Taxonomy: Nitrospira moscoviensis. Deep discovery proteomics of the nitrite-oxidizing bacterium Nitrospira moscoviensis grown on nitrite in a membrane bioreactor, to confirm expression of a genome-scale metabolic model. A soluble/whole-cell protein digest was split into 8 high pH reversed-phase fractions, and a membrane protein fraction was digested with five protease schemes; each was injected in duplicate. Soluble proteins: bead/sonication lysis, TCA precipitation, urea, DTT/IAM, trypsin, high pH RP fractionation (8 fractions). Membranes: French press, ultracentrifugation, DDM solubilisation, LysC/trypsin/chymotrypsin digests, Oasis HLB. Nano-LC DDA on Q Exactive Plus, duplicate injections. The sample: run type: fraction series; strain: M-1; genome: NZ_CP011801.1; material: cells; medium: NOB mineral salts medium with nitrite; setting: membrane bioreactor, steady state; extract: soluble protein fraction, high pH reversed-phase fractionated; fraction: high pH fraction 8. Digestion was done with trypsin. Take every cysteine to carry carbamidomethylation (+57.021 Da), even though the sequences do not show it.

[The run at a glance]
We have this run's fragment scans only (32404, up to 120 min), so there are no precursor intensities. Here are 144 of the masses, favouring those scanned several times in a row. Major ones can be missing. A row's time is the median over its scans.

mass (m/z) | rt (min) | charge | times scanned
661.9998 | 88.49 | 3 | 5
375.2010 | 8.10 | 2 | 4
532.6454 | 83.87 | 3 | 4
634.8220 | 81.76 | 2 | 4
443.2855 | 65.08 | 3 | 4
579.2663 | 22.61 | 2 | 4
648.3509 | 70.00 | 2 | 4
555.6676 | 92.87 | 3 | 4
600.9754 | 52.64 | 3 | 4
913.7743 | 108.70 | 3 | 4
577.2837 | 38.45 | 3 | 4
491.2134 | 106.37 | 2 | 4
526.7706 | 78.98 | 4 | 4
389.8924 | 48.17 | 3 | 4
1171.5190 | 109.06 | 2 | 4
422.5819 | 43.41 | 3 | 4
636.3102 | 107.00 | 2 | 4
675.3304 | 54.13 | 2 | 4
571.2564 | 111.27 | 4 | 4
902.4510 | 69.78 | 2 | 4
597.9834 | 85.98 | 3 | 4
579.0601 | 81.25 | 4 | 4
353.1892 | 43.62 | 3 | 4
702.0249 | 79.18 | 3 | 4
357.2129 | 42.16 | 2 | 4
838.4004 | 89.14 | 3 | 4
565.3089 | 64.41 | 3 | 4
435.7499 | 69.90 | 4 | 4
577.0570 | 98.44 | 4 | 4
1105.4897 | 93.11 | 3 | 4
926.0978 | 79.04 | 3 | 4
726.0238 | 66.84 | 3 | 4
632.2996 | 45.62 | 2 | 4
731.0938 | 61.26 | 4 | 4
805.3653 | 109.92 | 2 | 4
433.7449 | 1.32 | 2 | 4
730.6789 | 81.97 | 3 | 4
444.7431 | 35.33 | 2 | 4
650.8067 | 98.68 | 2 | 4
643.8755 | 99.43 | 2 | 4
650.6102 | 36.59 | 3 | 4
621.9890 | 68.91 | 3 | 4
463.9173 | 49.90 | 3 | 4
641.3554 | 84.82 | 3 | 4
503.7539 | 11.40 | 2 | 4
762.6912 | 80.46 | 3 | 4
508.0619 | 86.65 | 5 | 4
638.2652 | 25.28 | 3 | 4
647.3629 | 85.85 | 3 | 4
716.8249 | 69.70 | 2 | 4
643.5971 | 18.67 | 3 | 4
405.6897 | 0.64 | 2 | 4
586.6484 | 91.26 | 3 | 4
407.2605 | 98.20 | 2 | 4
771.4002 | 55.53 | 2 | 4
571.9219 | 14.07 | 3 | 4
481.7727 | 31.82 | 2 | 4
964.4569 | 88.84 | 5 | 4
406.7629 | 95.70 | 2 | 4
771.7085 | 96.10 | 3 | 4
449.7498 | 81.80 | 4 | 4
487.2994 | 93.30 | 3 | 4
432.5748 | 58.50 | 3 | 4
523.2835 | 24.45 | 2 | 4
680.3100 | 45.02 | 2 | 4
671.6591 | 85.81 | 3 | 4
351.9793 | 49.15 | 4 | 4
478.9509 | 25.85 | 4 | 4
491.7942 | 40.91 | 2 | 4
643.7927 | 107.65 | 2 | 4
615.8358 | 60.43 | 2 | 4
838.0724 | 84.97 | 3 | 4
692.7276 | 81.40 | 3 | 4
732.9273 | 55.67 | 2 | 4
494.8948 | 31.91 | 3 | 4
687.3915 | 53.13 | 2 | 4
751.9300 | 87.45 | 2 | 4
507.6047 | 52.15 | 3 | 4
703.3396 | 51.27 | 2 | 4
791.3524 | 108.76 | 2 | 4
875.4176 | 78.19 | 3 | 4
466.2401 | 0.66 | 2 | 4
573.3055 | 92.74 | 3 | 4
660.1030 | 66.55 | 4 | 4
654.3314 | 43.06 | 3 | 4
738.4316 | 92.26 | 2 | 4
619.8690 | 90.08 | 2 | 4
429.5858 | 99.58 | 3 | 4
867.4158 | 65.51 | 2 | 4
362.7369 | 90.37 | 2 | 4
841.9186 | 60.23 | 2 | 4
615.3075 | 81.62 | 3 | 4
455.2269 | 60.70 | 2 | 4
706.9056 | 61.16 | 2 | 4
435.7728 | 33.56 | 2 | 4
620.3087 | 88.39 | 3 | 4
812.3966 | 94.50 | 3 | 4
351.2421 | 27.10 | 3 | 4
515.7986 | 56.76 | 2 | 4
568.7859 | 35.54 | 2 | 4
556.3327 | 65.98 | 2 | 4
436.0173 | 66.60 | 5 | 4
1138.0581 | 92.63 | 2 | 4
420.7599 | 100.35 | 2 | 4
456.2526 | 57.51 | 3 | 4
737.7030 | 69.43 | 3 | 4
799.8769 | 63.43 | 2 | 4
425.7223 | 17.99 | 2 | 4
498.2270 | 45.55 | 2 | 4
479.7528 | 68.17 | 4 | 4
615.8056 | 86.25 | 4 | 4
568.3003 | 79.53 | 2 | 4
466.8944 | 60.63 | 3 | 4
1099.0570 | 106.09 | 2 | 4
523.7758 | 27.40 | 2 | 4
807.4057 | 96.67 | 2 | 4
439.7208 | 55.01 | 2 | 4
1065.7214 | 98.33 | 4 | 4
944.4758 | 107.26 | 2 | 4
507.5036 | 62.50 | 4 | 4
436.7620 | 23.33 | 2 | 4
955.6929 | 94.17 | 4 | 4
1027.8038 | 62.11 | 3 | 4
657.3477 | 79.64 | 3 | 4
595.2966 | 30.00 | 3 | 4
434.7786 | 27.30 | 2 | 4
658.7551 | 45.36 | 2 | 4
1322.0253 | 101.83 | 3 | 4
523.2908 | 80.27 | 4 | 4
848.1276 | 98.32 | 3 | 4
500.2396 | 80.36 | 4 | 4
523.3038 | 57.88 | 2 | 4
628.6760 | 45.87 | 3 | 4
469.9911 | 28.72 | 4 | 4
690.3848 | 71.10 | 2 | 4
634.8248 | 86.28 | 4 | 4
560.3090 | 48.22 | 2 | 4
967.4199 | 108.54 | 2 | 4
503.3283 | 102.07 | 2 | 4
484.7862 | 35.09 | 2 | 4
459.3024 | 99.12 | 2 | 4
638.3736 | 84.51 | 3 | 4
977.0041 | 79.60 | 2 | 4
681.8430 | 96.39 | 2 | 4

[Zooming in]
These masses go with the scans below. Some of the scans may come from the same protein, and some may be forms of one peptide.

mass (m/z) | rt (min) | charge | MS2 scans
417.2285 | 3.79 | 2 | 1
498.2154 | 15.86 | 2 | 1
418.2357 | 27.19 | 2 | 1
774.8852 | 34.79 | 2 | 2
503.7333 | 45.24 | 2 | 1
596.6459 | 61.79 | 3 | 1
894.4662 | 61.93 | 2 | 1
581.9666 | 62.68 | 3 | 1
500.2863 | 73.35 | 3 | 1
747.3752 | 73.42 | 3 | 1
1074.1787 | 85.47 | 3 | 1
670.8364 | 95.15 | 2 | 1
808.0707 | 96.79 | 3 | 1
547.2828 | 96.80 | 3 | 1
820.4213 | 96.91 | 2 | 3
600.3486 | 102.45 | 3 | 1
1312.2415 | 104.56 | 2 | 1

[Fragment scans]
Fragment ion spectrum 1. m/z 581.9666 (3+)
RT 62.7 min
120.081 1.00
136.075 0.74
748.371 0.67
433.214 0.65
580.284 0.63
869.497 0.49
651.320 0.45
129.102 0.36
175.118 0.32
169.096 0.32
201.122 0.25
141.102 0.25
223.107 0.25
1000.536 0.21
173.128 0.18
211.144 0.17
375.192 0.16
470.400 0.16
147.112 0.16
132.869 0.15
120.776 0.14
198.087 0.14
Proposed sequence: KLLFNYTDPAFSNGR at M+1 (probable, 90%)
Source protein: Putative Surface antigen D15 (NITMOv2_0725, A0A0K2G862)
Peaks accounted for: immonium F at 120.081, immonium Y at 136.075, int PA-CO at 141.102, int PA at 169.096, y1+ at 175.118, y4+ at 433.214, y5+ at 580.284, y6+ at 651.320, y7+ at 748.371

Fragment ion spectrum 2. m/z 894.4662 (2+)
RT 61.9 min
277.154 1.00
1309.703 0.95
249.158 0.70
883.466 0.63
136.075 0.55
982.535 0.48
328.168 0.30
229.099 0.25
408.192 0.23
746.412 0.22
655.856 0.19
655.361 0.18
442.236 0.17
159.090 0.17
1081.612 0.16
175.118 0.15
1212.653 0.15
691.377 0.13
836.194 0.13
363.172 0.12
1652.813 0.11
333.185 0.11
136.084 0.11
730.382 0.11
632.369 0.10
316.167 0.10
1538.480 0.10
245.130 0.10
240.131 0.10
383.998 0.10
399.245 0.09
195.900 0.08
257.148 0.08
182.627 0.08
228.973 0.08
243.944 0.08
Proposed sequence: YLMAPMVVHNSIVGTR (confident, 99%)
Source protein: Putative Surface antigen D15 (NITMOv2_0725, A0A0K2G862)
Peaks accounted for: immonium Y at 136.075, y1+ at 175.118, int PM at 229.099, int LM at 245.130, a2+ at 249.158, b2+ at 277.154, y3-NH3+ at 316.167, int PMV at 328.168, y3+ at 333.185, b3+ at 408.192, y8++ at 442.236, y6+ at 632.369, y12++ at 655.361, y7+ at 746.412, y8+ at 883.466, y9+ at 982.535, y10+ at 1081.612, y11+ at 1212.653, y12+ at 1309.703

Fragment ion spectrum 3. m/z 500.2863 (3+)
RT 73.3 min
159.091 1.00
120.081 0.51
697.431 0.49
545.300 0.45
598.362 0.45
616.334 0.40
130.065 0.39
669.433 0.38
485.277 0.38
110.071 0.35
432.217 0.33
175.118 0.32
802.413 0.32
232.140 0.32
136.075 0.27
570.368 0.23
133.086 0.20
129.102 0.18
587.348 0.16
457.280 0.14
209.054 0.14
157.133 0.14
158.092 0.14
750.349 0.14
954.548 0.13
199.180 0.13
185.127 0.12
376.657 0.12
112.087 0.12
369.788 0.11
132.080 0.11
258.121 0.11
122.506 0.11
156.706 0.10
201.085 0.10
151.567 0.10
Proposed sequence: RGASLIVWAIAEGR (confident, 99%)
Source protein: Glutamate synthase [NADPH] small chain (gltD, A0A0K2GGQ9)
Peaks accounted for: immonium R-NH3 at 112.087, int AI-CO at 157.133, y1-NH3+ at 158.092, immonium W at 159.091, y1+ at 175.118, int AI at 185.127, int AE at 201.085, y2+ at 232.140, int WA at 258.121, y4+ at 432.217, b5+ at 485.277, y5+ at 545.300, a6+ at 570.368, b6+ at 598.362, y6+ at 616.334, a7+ at 669.433, b7+ at 697.431, y7+ at 802.413, b9+ at 954.548

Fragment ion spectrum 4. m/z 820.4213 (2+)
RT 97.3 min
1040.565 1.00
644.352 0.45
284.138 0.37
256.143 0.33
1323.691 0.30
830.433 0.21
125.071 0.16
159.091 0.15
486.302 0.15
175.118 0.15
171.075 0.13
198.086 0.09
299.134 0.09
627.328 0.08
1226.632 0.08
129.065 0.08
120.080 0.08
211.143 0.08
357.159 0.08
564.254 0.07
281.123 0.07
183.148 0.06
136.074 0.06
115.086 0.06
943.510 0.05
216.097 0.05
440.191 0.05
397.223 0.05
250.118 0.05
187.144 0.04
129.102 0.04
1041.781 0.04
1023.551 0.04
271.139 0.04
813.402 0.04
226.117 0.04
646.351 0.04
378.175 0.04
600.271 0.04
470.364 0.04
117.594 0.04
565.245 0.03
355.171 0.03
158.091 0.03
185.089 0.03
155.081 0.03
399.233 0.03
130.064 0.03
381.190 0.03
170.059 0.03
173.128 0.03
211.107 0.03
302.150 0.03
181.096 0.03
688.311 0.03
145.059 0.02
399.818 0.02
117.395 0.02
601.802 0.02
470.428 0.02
Proposed sequence: AGSTPWPLWPMQLR (confident, 99%)
Source protein: Glutamate synthase [NADPH] small chain (gltD, A0A0K2GGQ9)
Peaks accounted for: b2+ at 129.065, int GS at 145.059, y1-NH3+ at 158.091, immonium W at 159.091, y1+ at 175.118, int PL-CO at 183.148, b3-H2O+ at 198.086, int PL at 211.143, b3+ at 216.097, int PW-CO at 256.143, int PW at 284.138, b4-H2O+ at 299.134, int PMQ at 357.159, int PWP at 381.190, int WPL at 397.223, y3-NH3+ at 399.233, b6+ at 600.271, y5-NH3+ at 627.328, y5+ at 644.352, y6-NH3+ at 813.402, y6+ at 830.433, y7+ at 943.510, y8-NH3+ at 1023.551, y8+ at 1040.565, y9+ at 1226.632, y10+ at 1323.691

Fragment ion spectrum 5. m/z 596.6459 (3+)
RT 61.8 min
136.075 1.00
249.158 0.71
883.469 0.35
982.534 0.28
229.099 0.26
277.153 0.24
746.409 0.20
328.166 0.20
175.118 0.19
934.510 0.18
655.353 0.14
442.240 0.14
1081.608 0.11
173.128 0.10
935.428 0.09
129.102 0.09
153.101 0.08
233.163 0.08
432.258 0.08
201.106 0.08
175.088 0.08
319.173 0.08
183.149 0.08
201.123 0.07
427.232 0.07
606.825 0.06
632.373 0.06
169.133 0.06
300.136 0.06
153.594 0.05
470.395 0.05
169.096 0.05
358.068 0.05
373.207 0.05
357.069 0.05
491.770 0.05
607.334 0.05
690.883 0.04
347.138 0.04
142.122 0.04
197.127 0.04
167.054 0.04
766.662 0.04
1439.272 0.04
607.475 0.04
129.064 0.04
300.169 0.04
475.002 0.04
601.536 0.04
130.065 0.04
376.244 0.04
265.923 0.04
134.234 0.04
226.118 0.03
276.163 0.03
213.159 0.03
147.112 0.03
Same neutral mass as scan 2, at another charge and at about the same time. Shared peaks include that scan's y1+, y6+, y7+, y8+, y8++, y9+, y10+ and y12++.
Proposed sequence: YLMAPMVVHNSIVGTR (confident, 99%)
Source protein: Putative Surface antigen D15 (NITMOv2_0725, A0A0K2G862)
Peaks accounted for: immonium Y at 136.075, int AP at 169.096, int SI-CO at 173.128, y1+ at 175.118, int PM-CO at 201.106, int SI at 201.123, int IV at 213.159, int PM at 229.099, a2+ at 249.158, y2+ at 276.163, b2+ at 277.153, int MAP at 300.136, int PMV at 328.166, int PMVV at 427.232, y4+ at 432.258, y8++ at 442.240, y9++ at 491.770, y11++ at 606.825, y6+ at 632.373, y12++ at 655.353, y13++ at 690.883, y7+ at 746.409, y8+ at 883.469, y9+ at 982.534, y10+ at 1081.608

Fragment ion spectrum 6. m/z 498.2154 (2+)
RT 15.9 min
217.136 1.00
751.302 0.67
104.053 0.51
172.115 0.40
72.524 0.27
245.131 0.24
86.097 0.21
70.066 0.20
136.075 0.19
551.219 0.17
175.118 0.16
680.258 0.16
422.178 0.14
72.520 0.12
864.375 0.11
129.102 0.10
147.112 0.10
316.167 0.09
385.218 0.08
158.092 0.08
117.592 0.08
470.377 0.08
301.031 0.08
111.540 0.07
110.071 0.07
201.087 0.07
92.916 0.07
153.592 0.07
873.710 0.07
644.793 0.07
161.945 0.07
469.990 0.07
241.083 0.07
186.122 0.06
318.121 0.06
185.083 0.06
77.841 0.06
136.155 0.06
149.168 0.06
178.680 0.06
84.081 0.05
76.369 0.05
Proposed sequence: MLAEESCR (confident, 99%)
Source protein: Lipoprotein (NITMOv2_4012, A0A0K2GHH9)
Peaks accounted for: immonium L/I at 86.097, immonium M at 104.053, y1-NH3+ at 158.092, y1+ at 175.118, int AE at 201.087, a2+ at 217.136, b2+ at 245.131, b3+ at 316.167, y2-NH3+ at 318.121, y3+ at 422.178, y4+ at 551.219, y5+ at 680.258, y6+ at 751.302, y7+ at 864.375

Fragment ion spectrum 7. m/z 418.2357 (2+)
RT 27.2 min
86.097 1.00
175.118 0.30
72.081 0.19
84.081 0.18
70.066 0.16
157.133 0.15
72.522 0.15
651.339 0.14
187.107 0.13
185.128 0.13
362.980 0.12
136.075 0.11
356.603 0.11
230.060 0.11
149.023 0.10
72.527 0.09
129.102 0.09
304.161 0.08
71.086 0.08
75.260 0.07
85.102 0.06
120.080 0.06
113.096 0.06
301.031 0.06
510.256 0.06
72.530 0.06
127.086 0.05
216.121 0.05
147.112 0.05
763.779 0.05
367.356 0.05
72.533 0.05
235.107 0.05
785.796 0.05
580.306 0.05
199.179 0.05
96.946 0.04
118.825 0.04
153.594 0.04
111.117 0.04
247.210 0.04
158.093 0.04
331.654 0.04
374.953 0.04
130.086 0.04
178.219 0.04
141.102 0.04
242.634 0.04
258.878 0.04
Proposed sequence: IAAYLER (confident, 98%)
Source protein: Cytochrome c domain-containing protein (NITMOv2_3783, A0A0K2GH44)
Peaks accounted for: immonium L/I at 86.097, immonium Y at 136.075, a2+ at 157.133, y1-NH3+ at 158.093, y1+ at 175.118, b2+ at 185.128, int AY at 235.107, y2+ at 304.161, y4+ at 580.306, y5+ at 651.339

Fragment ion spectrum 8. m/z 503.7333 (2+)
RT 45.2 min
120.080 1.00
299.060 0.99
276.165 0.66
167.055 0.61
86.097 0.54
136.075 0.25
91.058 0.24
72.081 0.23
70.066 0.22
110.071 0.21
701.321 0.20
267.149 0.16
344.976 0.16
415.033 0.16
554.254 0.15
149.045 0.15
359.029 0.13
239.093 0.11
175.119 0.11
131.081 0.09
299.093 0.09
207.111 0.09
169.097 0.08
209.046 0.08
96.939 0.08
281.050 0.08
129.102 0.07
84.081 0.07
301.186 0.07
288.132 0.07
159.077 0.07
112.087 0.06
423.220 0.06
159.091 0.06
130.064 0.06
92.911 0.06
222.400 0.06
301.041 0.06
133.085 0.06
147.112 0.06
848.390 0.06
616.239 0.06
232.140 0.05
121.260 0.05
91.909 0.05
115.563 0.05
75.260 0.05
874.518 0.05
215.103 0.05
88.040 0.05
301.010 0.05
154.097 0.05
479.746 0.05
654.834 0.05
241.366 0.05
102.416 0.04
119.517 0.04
Proposed sequence: ASFFYDTR (confident, 99%)
Source protein: Putative Surface antigen D15 (NITMOv2_0725, A0A0K2G862)
Peaks accounted for: immonium D at 88.040, immonium R-NH3 at 112.087, immonium F at 120.080, a2+ at 131.081, immonium Y at 136.075, b2+ at 159.077, y1+ at 175.119, y2+ at 276.165, b3-H2O+ at 288.132, y4+ at 554.254, y5+ at 701.321, y6+ at 848.390

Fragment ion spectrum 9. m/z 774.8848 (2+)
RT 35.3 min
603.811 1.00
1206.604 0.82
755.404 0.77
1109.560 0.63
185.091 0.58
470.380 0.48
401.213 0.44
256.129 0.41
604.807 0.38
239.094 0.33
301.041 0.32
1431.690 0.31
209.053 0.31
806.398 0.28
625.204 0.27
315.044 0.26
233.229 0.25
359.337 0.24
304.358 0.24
Proposed sequence: PSASPPEQPSGIPER (probable, 90%)
Source protein: Cytochrome c domain-containing protein (NITMOv2_3783, A0A0K2GH44)
Peaks accounted for: b2+ at 185.091, b3+ at 256.129, y3+ at 401.213, y11++ at 603.811, y7+ at 755.404, y10+ at 1109.560, y11+ at 1206.604

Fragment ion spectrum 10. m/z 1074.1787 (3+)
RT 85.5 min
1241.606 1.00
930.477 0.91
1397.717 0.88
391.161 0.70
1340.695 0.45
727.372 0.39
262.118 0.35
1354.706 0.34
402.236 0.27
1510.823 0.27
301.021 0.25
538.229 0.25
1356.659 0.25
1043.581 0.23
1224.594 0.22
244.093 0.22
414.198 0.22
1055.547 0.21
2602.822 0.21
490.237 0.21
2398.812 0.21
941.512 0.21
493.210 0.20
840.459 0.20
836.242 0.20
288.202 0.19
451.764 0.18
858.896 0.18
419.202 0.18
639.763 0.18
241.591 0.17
Proposed sequence: VGEQVAEGHPIGETGDTGMIGENTLYFELR at M+1 (probable, 90%)
Source protein: Putative Murein hydrolase EnvC (NITMOv2_3559, A0A0K2GG90)
Peaks accounted for: y2+ at 288.202, b4+ at 414.198, y5+ at 727.372, y6+ at 840.459, b18-H2O++ at 858.896, y7+ at 941.512, y8+ at 1055.547, y10-NH3+ at 1224.594, y10+ at 1241.606, y11+ at 1354.706

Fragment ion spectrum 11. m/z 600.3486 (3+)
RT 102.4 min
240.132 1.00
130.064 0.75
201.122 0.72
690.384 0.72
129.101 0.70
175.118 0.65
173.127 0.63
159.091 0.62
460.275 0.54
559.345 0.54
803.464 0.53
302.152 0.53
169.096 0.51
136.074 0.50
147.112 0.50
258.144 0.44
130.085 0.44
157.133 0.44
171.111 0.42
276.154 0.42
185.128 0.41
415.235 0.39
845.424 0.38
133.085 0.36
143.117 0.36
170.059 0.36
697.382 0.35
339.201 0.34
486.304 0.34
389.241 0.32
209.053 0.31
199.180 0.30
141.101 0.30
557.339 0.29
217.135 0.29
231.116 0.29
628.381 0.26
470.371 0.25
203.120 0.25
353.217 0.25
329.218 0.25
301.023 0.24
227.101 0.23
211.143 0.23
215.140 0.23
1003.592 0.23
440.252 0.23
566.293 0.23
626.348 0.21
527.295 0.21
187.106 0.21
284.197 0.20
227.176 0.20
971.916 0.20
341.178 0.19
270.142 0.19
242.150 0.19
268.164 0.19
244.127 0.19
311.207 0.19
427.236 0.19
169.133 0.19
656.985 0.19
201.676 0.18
Proposed sequence: ISGVTPAAVSLLMVAIEK (confident, 99%)
Source protein: tRNA uridine 5-carboxymethylaminomethyl modification enzyme MnmG (gidA, A0A0K2G6X5)
Peaks accounted for: y1-H2O+ at 129.101, y1-NH3+ at 130.085, y1+ at 147.112, a2+ at 173.127, b2+ at 201.122, b3-H2O+ at 240.132, int AAV at 242.150, int SGV at 244.127, b3+ at 258.144, int TPA at 270.142, y2+ at 276.154, int VAI at 284.197, int MVA at 302.152, b4-H2O+ at 339.201, int TPAA at 341.178, y3+ at 389.241, int LMVA at 415.235, b5-H2O+ at 440.252, y4+ at 460.275, y5+ at 559.345, b7+ at 626.348, y6+ at 690.384, b8+ at 697.382, y7+ at 803.464, y9+ at 1003.592

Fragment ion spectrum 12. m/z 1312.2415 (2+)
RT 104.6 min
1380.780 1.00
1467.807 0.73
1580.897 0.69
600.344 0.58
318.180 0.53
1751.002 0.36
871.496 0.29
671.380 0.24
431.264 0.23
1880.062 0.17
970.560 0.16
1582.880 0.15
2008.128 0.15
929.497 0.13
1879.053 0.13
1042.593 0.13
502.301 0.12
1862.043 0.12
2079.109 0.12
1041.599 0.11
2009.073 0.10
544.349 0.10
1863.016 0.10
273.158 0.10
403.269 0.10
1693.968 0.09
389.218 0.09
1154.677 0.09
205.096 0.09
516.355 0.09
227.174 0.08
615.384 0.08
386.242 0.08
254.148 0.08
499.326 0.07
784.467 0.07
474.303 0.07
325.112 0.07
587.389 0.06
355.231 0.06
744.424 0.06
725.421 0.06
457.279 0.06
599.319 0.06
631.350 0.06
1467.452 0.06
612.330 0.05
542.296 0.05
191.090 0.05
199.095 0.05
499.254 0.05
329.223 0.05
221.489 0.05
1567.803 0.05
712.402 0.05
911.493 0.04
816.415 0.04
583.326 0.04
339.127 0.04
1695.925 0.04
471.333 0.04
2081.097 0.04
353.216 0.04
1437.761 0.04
Proposed sequence: no peptide assigned

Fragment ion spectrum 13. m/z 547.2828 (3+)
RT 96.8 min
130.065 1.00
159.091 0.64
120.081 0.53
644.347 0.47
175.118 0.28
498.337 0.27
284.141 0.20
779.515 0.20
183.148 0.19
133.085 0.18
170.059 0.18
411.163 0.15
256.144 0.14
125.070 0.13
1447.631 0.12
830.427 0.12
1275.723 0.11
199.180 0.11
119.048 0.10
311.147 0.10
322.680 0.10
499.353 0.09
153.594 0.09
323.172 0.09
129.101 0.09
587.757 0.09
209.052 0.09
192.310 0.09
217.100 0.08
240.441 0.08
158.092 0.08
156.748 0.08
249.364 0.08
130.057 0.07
The same neutral mass as scan 4, in a different charge state. Shared peaks include that scan's y1+, y5+ and y6+.
Proposed sequence: AGSTPWPLWPMQLR (possible, 60%); another sequence or form (possible, 40%)
Source protein: Glutamate synthase [NADPH] small chain (gltD, A0A0K2GGQ9), if the peptide is right
Peaks accounted for: y1-NH3+ at 158.092, immonium W at 159.091, y1+ at 175.118, y5++ at 322.680, y5+ at 644.347, y6+ at 830.427

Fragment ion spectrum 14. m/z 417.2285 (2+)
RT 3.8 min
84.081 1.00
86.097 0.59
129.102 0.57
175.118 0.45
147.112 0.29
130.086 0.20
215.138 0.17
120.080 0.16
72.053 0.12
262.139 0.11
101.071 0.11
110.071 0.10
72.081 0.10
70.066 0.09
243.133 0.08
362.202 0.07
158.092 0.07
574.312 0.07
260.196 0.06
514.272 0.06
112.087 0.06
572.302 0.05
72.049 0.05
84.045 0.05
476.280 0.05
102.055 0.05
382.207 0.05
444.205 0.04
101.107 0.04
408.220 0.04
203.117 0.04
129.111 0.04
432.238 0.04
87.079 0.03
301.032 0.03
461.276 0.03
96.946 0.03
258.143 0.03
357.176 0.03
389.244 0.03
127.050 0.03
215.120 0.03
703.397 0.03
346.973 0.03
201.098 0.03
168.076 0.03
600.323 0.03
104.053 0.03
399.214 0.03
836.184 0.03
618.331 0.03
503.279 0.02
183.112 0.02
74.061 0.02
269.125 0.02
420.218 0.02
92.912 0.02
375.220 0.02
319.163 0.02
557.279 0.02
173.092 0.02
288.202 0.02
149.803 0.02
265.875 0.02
Proposed sequence: KMAAGIDK (confident, 99%)
Source protein: Glutamate synthase [NADPH] small chain (gltD, A0A0K2GGQ9)
Peaks accounted for: immonium K-NH3 at 84.081, immonium L/I at 86.097, a1+ at 101.107, immonium M at 104.053, y1-H2O+ at 129.102, y1-NH3+ at 130.086, y1+ at 147.112, y5-H2O++ at 243.133, y2+ at 262.139, int AGID at 357.176, y3+ at 375.220, prec-H2O++ at 408.220, y4+ at 432.238, y5+ at 503.279, y6-NH3+ at 557.279, y6+ at 574.312

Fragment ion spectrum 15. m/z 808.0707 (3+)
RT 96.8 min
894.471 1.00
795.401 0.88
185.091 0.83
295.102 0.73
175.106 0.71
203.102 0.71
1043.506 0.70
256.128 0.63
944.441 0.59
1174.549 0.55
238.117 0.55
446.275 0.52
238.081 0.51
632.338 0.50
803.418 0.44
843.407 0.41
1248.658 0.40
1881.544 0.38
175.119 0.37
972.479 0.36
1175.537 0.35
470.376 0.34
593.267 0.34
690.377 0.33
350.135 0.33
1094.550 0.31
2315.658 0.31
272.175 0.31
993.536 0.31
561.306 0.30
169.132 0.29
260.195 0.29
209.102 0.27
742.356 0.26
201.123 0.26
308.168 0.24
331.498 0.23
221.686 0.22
Proposed sequence: TTEGSFIHAVMPGTVVYADWLK (confident, 99%)
Source protein: Putative Murein hydrolase EnvC (NITMOv2_3559, A0A0K2GG90)
Peaks accounted for: a2+ at 175.106, b2-H2O+ at 185.091, int TV at 201.123, b2+ at 203.102, int HA at 209.102, int PGT-H2O at 238.117, int PGT at 256.128, y2+ at 260.195, int HAV at 308.168, int YAD at 350.135, y3+ at 446.275, y4+ at 561.306, y5+ at 632.338, y6+ at 795.401, y7+ at 894.471, b9+ at 944.441, y8+ at 993.536, b10+ at 1043.506, b11+ at 1174.549, y11+ at 1248.658

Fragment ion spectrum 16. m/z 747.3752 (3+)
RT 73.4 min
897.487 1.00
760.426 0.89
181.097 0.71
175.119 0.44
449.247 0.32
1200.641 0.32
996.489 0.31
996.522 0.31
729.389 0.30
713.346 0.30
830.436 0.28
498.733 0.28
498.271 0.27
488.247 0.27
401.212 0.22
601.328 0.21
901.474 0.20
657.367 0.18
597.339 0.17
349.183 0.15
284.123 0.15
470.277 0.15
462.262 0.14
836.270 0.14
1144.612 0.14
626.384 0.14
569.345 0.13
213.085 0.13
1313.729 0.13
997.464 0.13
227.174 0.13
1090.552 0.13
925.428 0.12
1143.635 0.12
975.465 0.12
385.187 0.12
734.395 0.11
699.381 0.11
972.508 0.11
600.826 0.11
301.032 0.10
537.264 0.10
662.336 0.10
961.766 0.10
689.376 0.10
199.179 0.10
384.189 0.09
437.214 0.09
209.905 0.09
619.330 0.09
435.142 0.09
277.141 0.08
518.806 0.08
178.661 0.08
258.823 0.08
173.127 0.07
Proposed sequence: TPSPSSGVPDAVATAATGALSPER at M+1 (probable, 90%)
Source protein: Cytochrome c domain-containing protein (NITMOv2_3783, A0A0K2GH44)
Peaks accounted for: y1+ at 175.119, b2-H2O+ at 181.097, int PDA at 284.123, y3-NH3+ at 384.189, y3+ at 401.212, y4+ at 488.247, y5+ at 601.328, b8+ at 713.346, y7+ at 729.389, y8+ at 830.436, y9+ at 901.474, b10+ at 925.428, y10+ at 972.508

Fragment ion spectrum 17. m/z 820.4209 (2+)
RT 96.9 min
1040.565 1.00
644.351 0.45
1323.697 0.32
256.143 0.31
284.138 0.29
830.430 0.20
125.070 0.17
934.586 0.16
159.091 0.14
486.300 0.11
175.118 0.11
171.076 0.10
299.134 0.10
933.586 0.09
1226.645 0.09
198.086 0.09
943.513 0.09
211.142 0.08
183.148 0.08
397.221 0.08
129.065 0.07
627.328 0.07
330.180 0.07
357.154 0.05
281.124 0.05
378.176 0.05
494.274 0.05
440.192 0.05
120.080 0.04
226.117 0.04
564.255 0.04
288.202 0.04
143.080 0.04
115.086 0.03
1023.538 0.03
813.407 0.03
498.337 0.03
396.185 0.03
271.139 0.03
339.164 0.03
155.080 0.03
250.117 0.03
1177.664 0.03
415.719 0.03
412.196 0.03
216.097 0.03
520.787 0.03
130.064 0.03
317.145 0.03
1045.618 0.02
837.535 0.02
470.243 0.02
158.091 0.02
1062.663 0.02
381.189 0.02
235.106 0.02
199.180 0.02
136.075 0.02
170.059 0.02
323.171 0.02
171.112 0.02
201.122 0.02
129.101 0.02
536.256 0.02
Same precursor as scan 4 and at about the same time. Recurring here: scan 4's b3+, y1+, y5+, y6+, y7+, y8+, y9+ and y10+.
Proposed sequence: AGSTPWPLWPMQLR (confident, 99%)
Source protein: Glutamate synthase [NADPH] small chain (gltD, A0A0K2GGQ9)
Peaks accounted for: b2+ at 129.065, y1-NH3+ at 158.091, immonium W at 159.091, y1+ at 175.118, int PL-CO at 183.148, b3-H2O+ at 198.086, int PL at 211.142, b3+ at 216.097, int PW-CO at 256.143, int PW at 284.138, y2+ at 288.202, b4-H2O+ at 299.134, b4+ at 317.145, int PMQ at 357.154, int PWP at 381.189, b5-H2O+ at 396.185, int WPL at 397.221, int PMQL at 470.243, int PWPL at 494.274, y8++ at 520.787, y5-NH3+ at 627.328, y5+ at 644.351, y6-NH3+ at 813.407, y6+ at 830.430, y7+ at 943.513, y8-NH3+ at 1023.538, y8+ at 1040.565, y9+ at 1226.645, y10+ at 1323.697

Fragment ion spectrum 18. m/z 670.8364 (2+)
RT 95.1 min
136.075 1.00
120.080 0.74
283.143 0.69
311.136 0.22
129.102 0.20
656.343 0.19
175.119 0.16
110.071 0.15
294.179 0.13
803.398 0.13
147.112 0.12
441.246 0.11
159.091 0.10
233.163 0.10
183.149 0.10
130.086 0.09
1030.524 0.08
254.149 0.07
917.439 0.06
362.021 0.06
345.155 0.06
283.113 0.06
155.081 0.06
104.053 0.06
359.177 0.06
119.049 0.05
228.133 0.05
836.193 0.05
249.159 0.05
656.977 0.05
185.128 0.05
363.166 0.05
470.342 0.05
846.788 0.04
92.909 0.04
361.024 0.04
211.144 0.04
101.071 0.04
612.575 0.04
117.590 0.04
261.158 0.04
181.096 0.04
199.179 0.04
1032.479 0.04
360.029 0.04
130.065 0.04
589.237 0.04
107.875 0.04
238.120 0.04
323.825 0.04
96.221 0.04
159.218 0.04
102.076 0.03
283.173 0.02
Proposed sequence: YFLNFGGTFFK (confident, 99%)
Source protein: Putative Surface antigen D15 (NITMOv2_0725, A0A0K2G862)
Peaks accounted for: immonium F at 120.080, y1-H2O+ at 129.102, y1-NH3+ at 130.086, immonium Y at 136.075, y1+ at 147.112, int LN at 228.133, int FL-CO at 233.163, int FL at 261.158, a2+ at 283.143, y2+ at 294.179, b2+ at 311.136, int FGGT at 363.166, y3+ at 441.246, y6+ at 656.343, y7+ at 803.398, y8+ at 917.439, y9+ at 1030.524

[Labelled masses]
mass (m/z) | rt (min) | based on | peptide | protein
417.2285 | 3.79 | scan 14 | KMAAGIDK | gltD
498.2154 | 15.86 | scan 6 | MLAEESCR | Lipoprotein (A0A0K2GHH9)
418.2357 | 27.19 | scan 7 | IAAYLER | Cytochrome c domain-containing protein (A0A0K2GH44)
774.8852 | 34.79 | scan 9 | PSASPPEQPSGIPER | Cytochrome c domain-containing protein (A0A0K2GH44)
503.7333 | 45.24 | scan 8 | ASFFYDTR | Putative Surface antigen D15 (A0A0K2G862)
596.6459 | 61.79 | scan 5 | YLMAPMVVHNSIVGTR | Putative Surface antigen D15 (A0A0K2G862)
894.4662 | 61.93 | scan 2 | YLMAPMVVHNSIVGTR | Putative Surface antigen D15 (A0A0K2G862)
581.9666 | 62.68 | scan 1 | KLLFNYTDPAFSNGR at M+1 | Putative Surface antigen D15 (A0A0K2G862)
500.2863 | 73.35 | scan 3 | RGASLIVWAIAEGR | gltD
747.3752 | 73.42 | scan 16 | TPSPSSGVPDAVATAATGALSPER at M+1 | Cytochrome c domain-containing protein (A0A0K2GH44)
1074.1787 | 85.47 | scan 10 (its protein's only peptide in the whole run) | VGEQVAEGHPIGETGDTGMIGENTLYFELR at M+1 | Putative Murein hydrolase EnvC (A0A0K2GG90) (rests on one peptide)
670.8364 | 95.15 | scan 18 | YFLNFGGTFFK | Putative Surface antigen D15 (A0A0K2G862)
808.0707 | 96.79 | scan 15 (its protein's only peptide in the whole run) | TTEGSFIHAVMPGTVVYADWLK | Putative Murein hydrolase EnvC (A0A0K2GG90) (rests on one peptide)
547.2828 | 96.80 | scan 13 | AGSTPWPLWPMQLR (uncertain) | gltD, if the peptide is right
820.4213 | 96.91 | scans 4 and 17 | AGSTPWPLWPMQLR | gltD
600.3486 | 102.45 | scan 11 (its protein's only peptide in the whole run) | ISGVTPAAVSLLMVAIEK | gidA (rests on one peptide)
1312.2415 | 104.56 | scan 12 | not assigned | -

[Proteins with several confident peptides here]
- Scans 1, 2, 5, 8 and 18: 4 peptides of Putative Surface antigen D15 (NITMOv2_0725, A0A0K2G862). These scans cover residues 65-80, 108-133 and 217-224 of its 400 residues.
- Scans 3, 4, 14 and 17: 3 peptides of Glutamate synthase [NADPH] small chain (gltD, A0A0K2GGQ9). These scans cover residues 325-338 and 444-465 of its 478 residues. Scan 13 may belong here too.
- Scans 7, 9 and 16: 3 peptides of Cytochrome c domain-containing protein (NITMOv2_3783, A0A0K2GH44). These scans cover residues 4-18, 38-61 and 162-168 of its 173 residues.
- Scans 10 and 15: 2 peptides of Putative Murein hydrolase EnvC (NITMOv2_3559, A0A0K2GG90). These scans cover residues 300-321 and 349-378 of its 393 residues.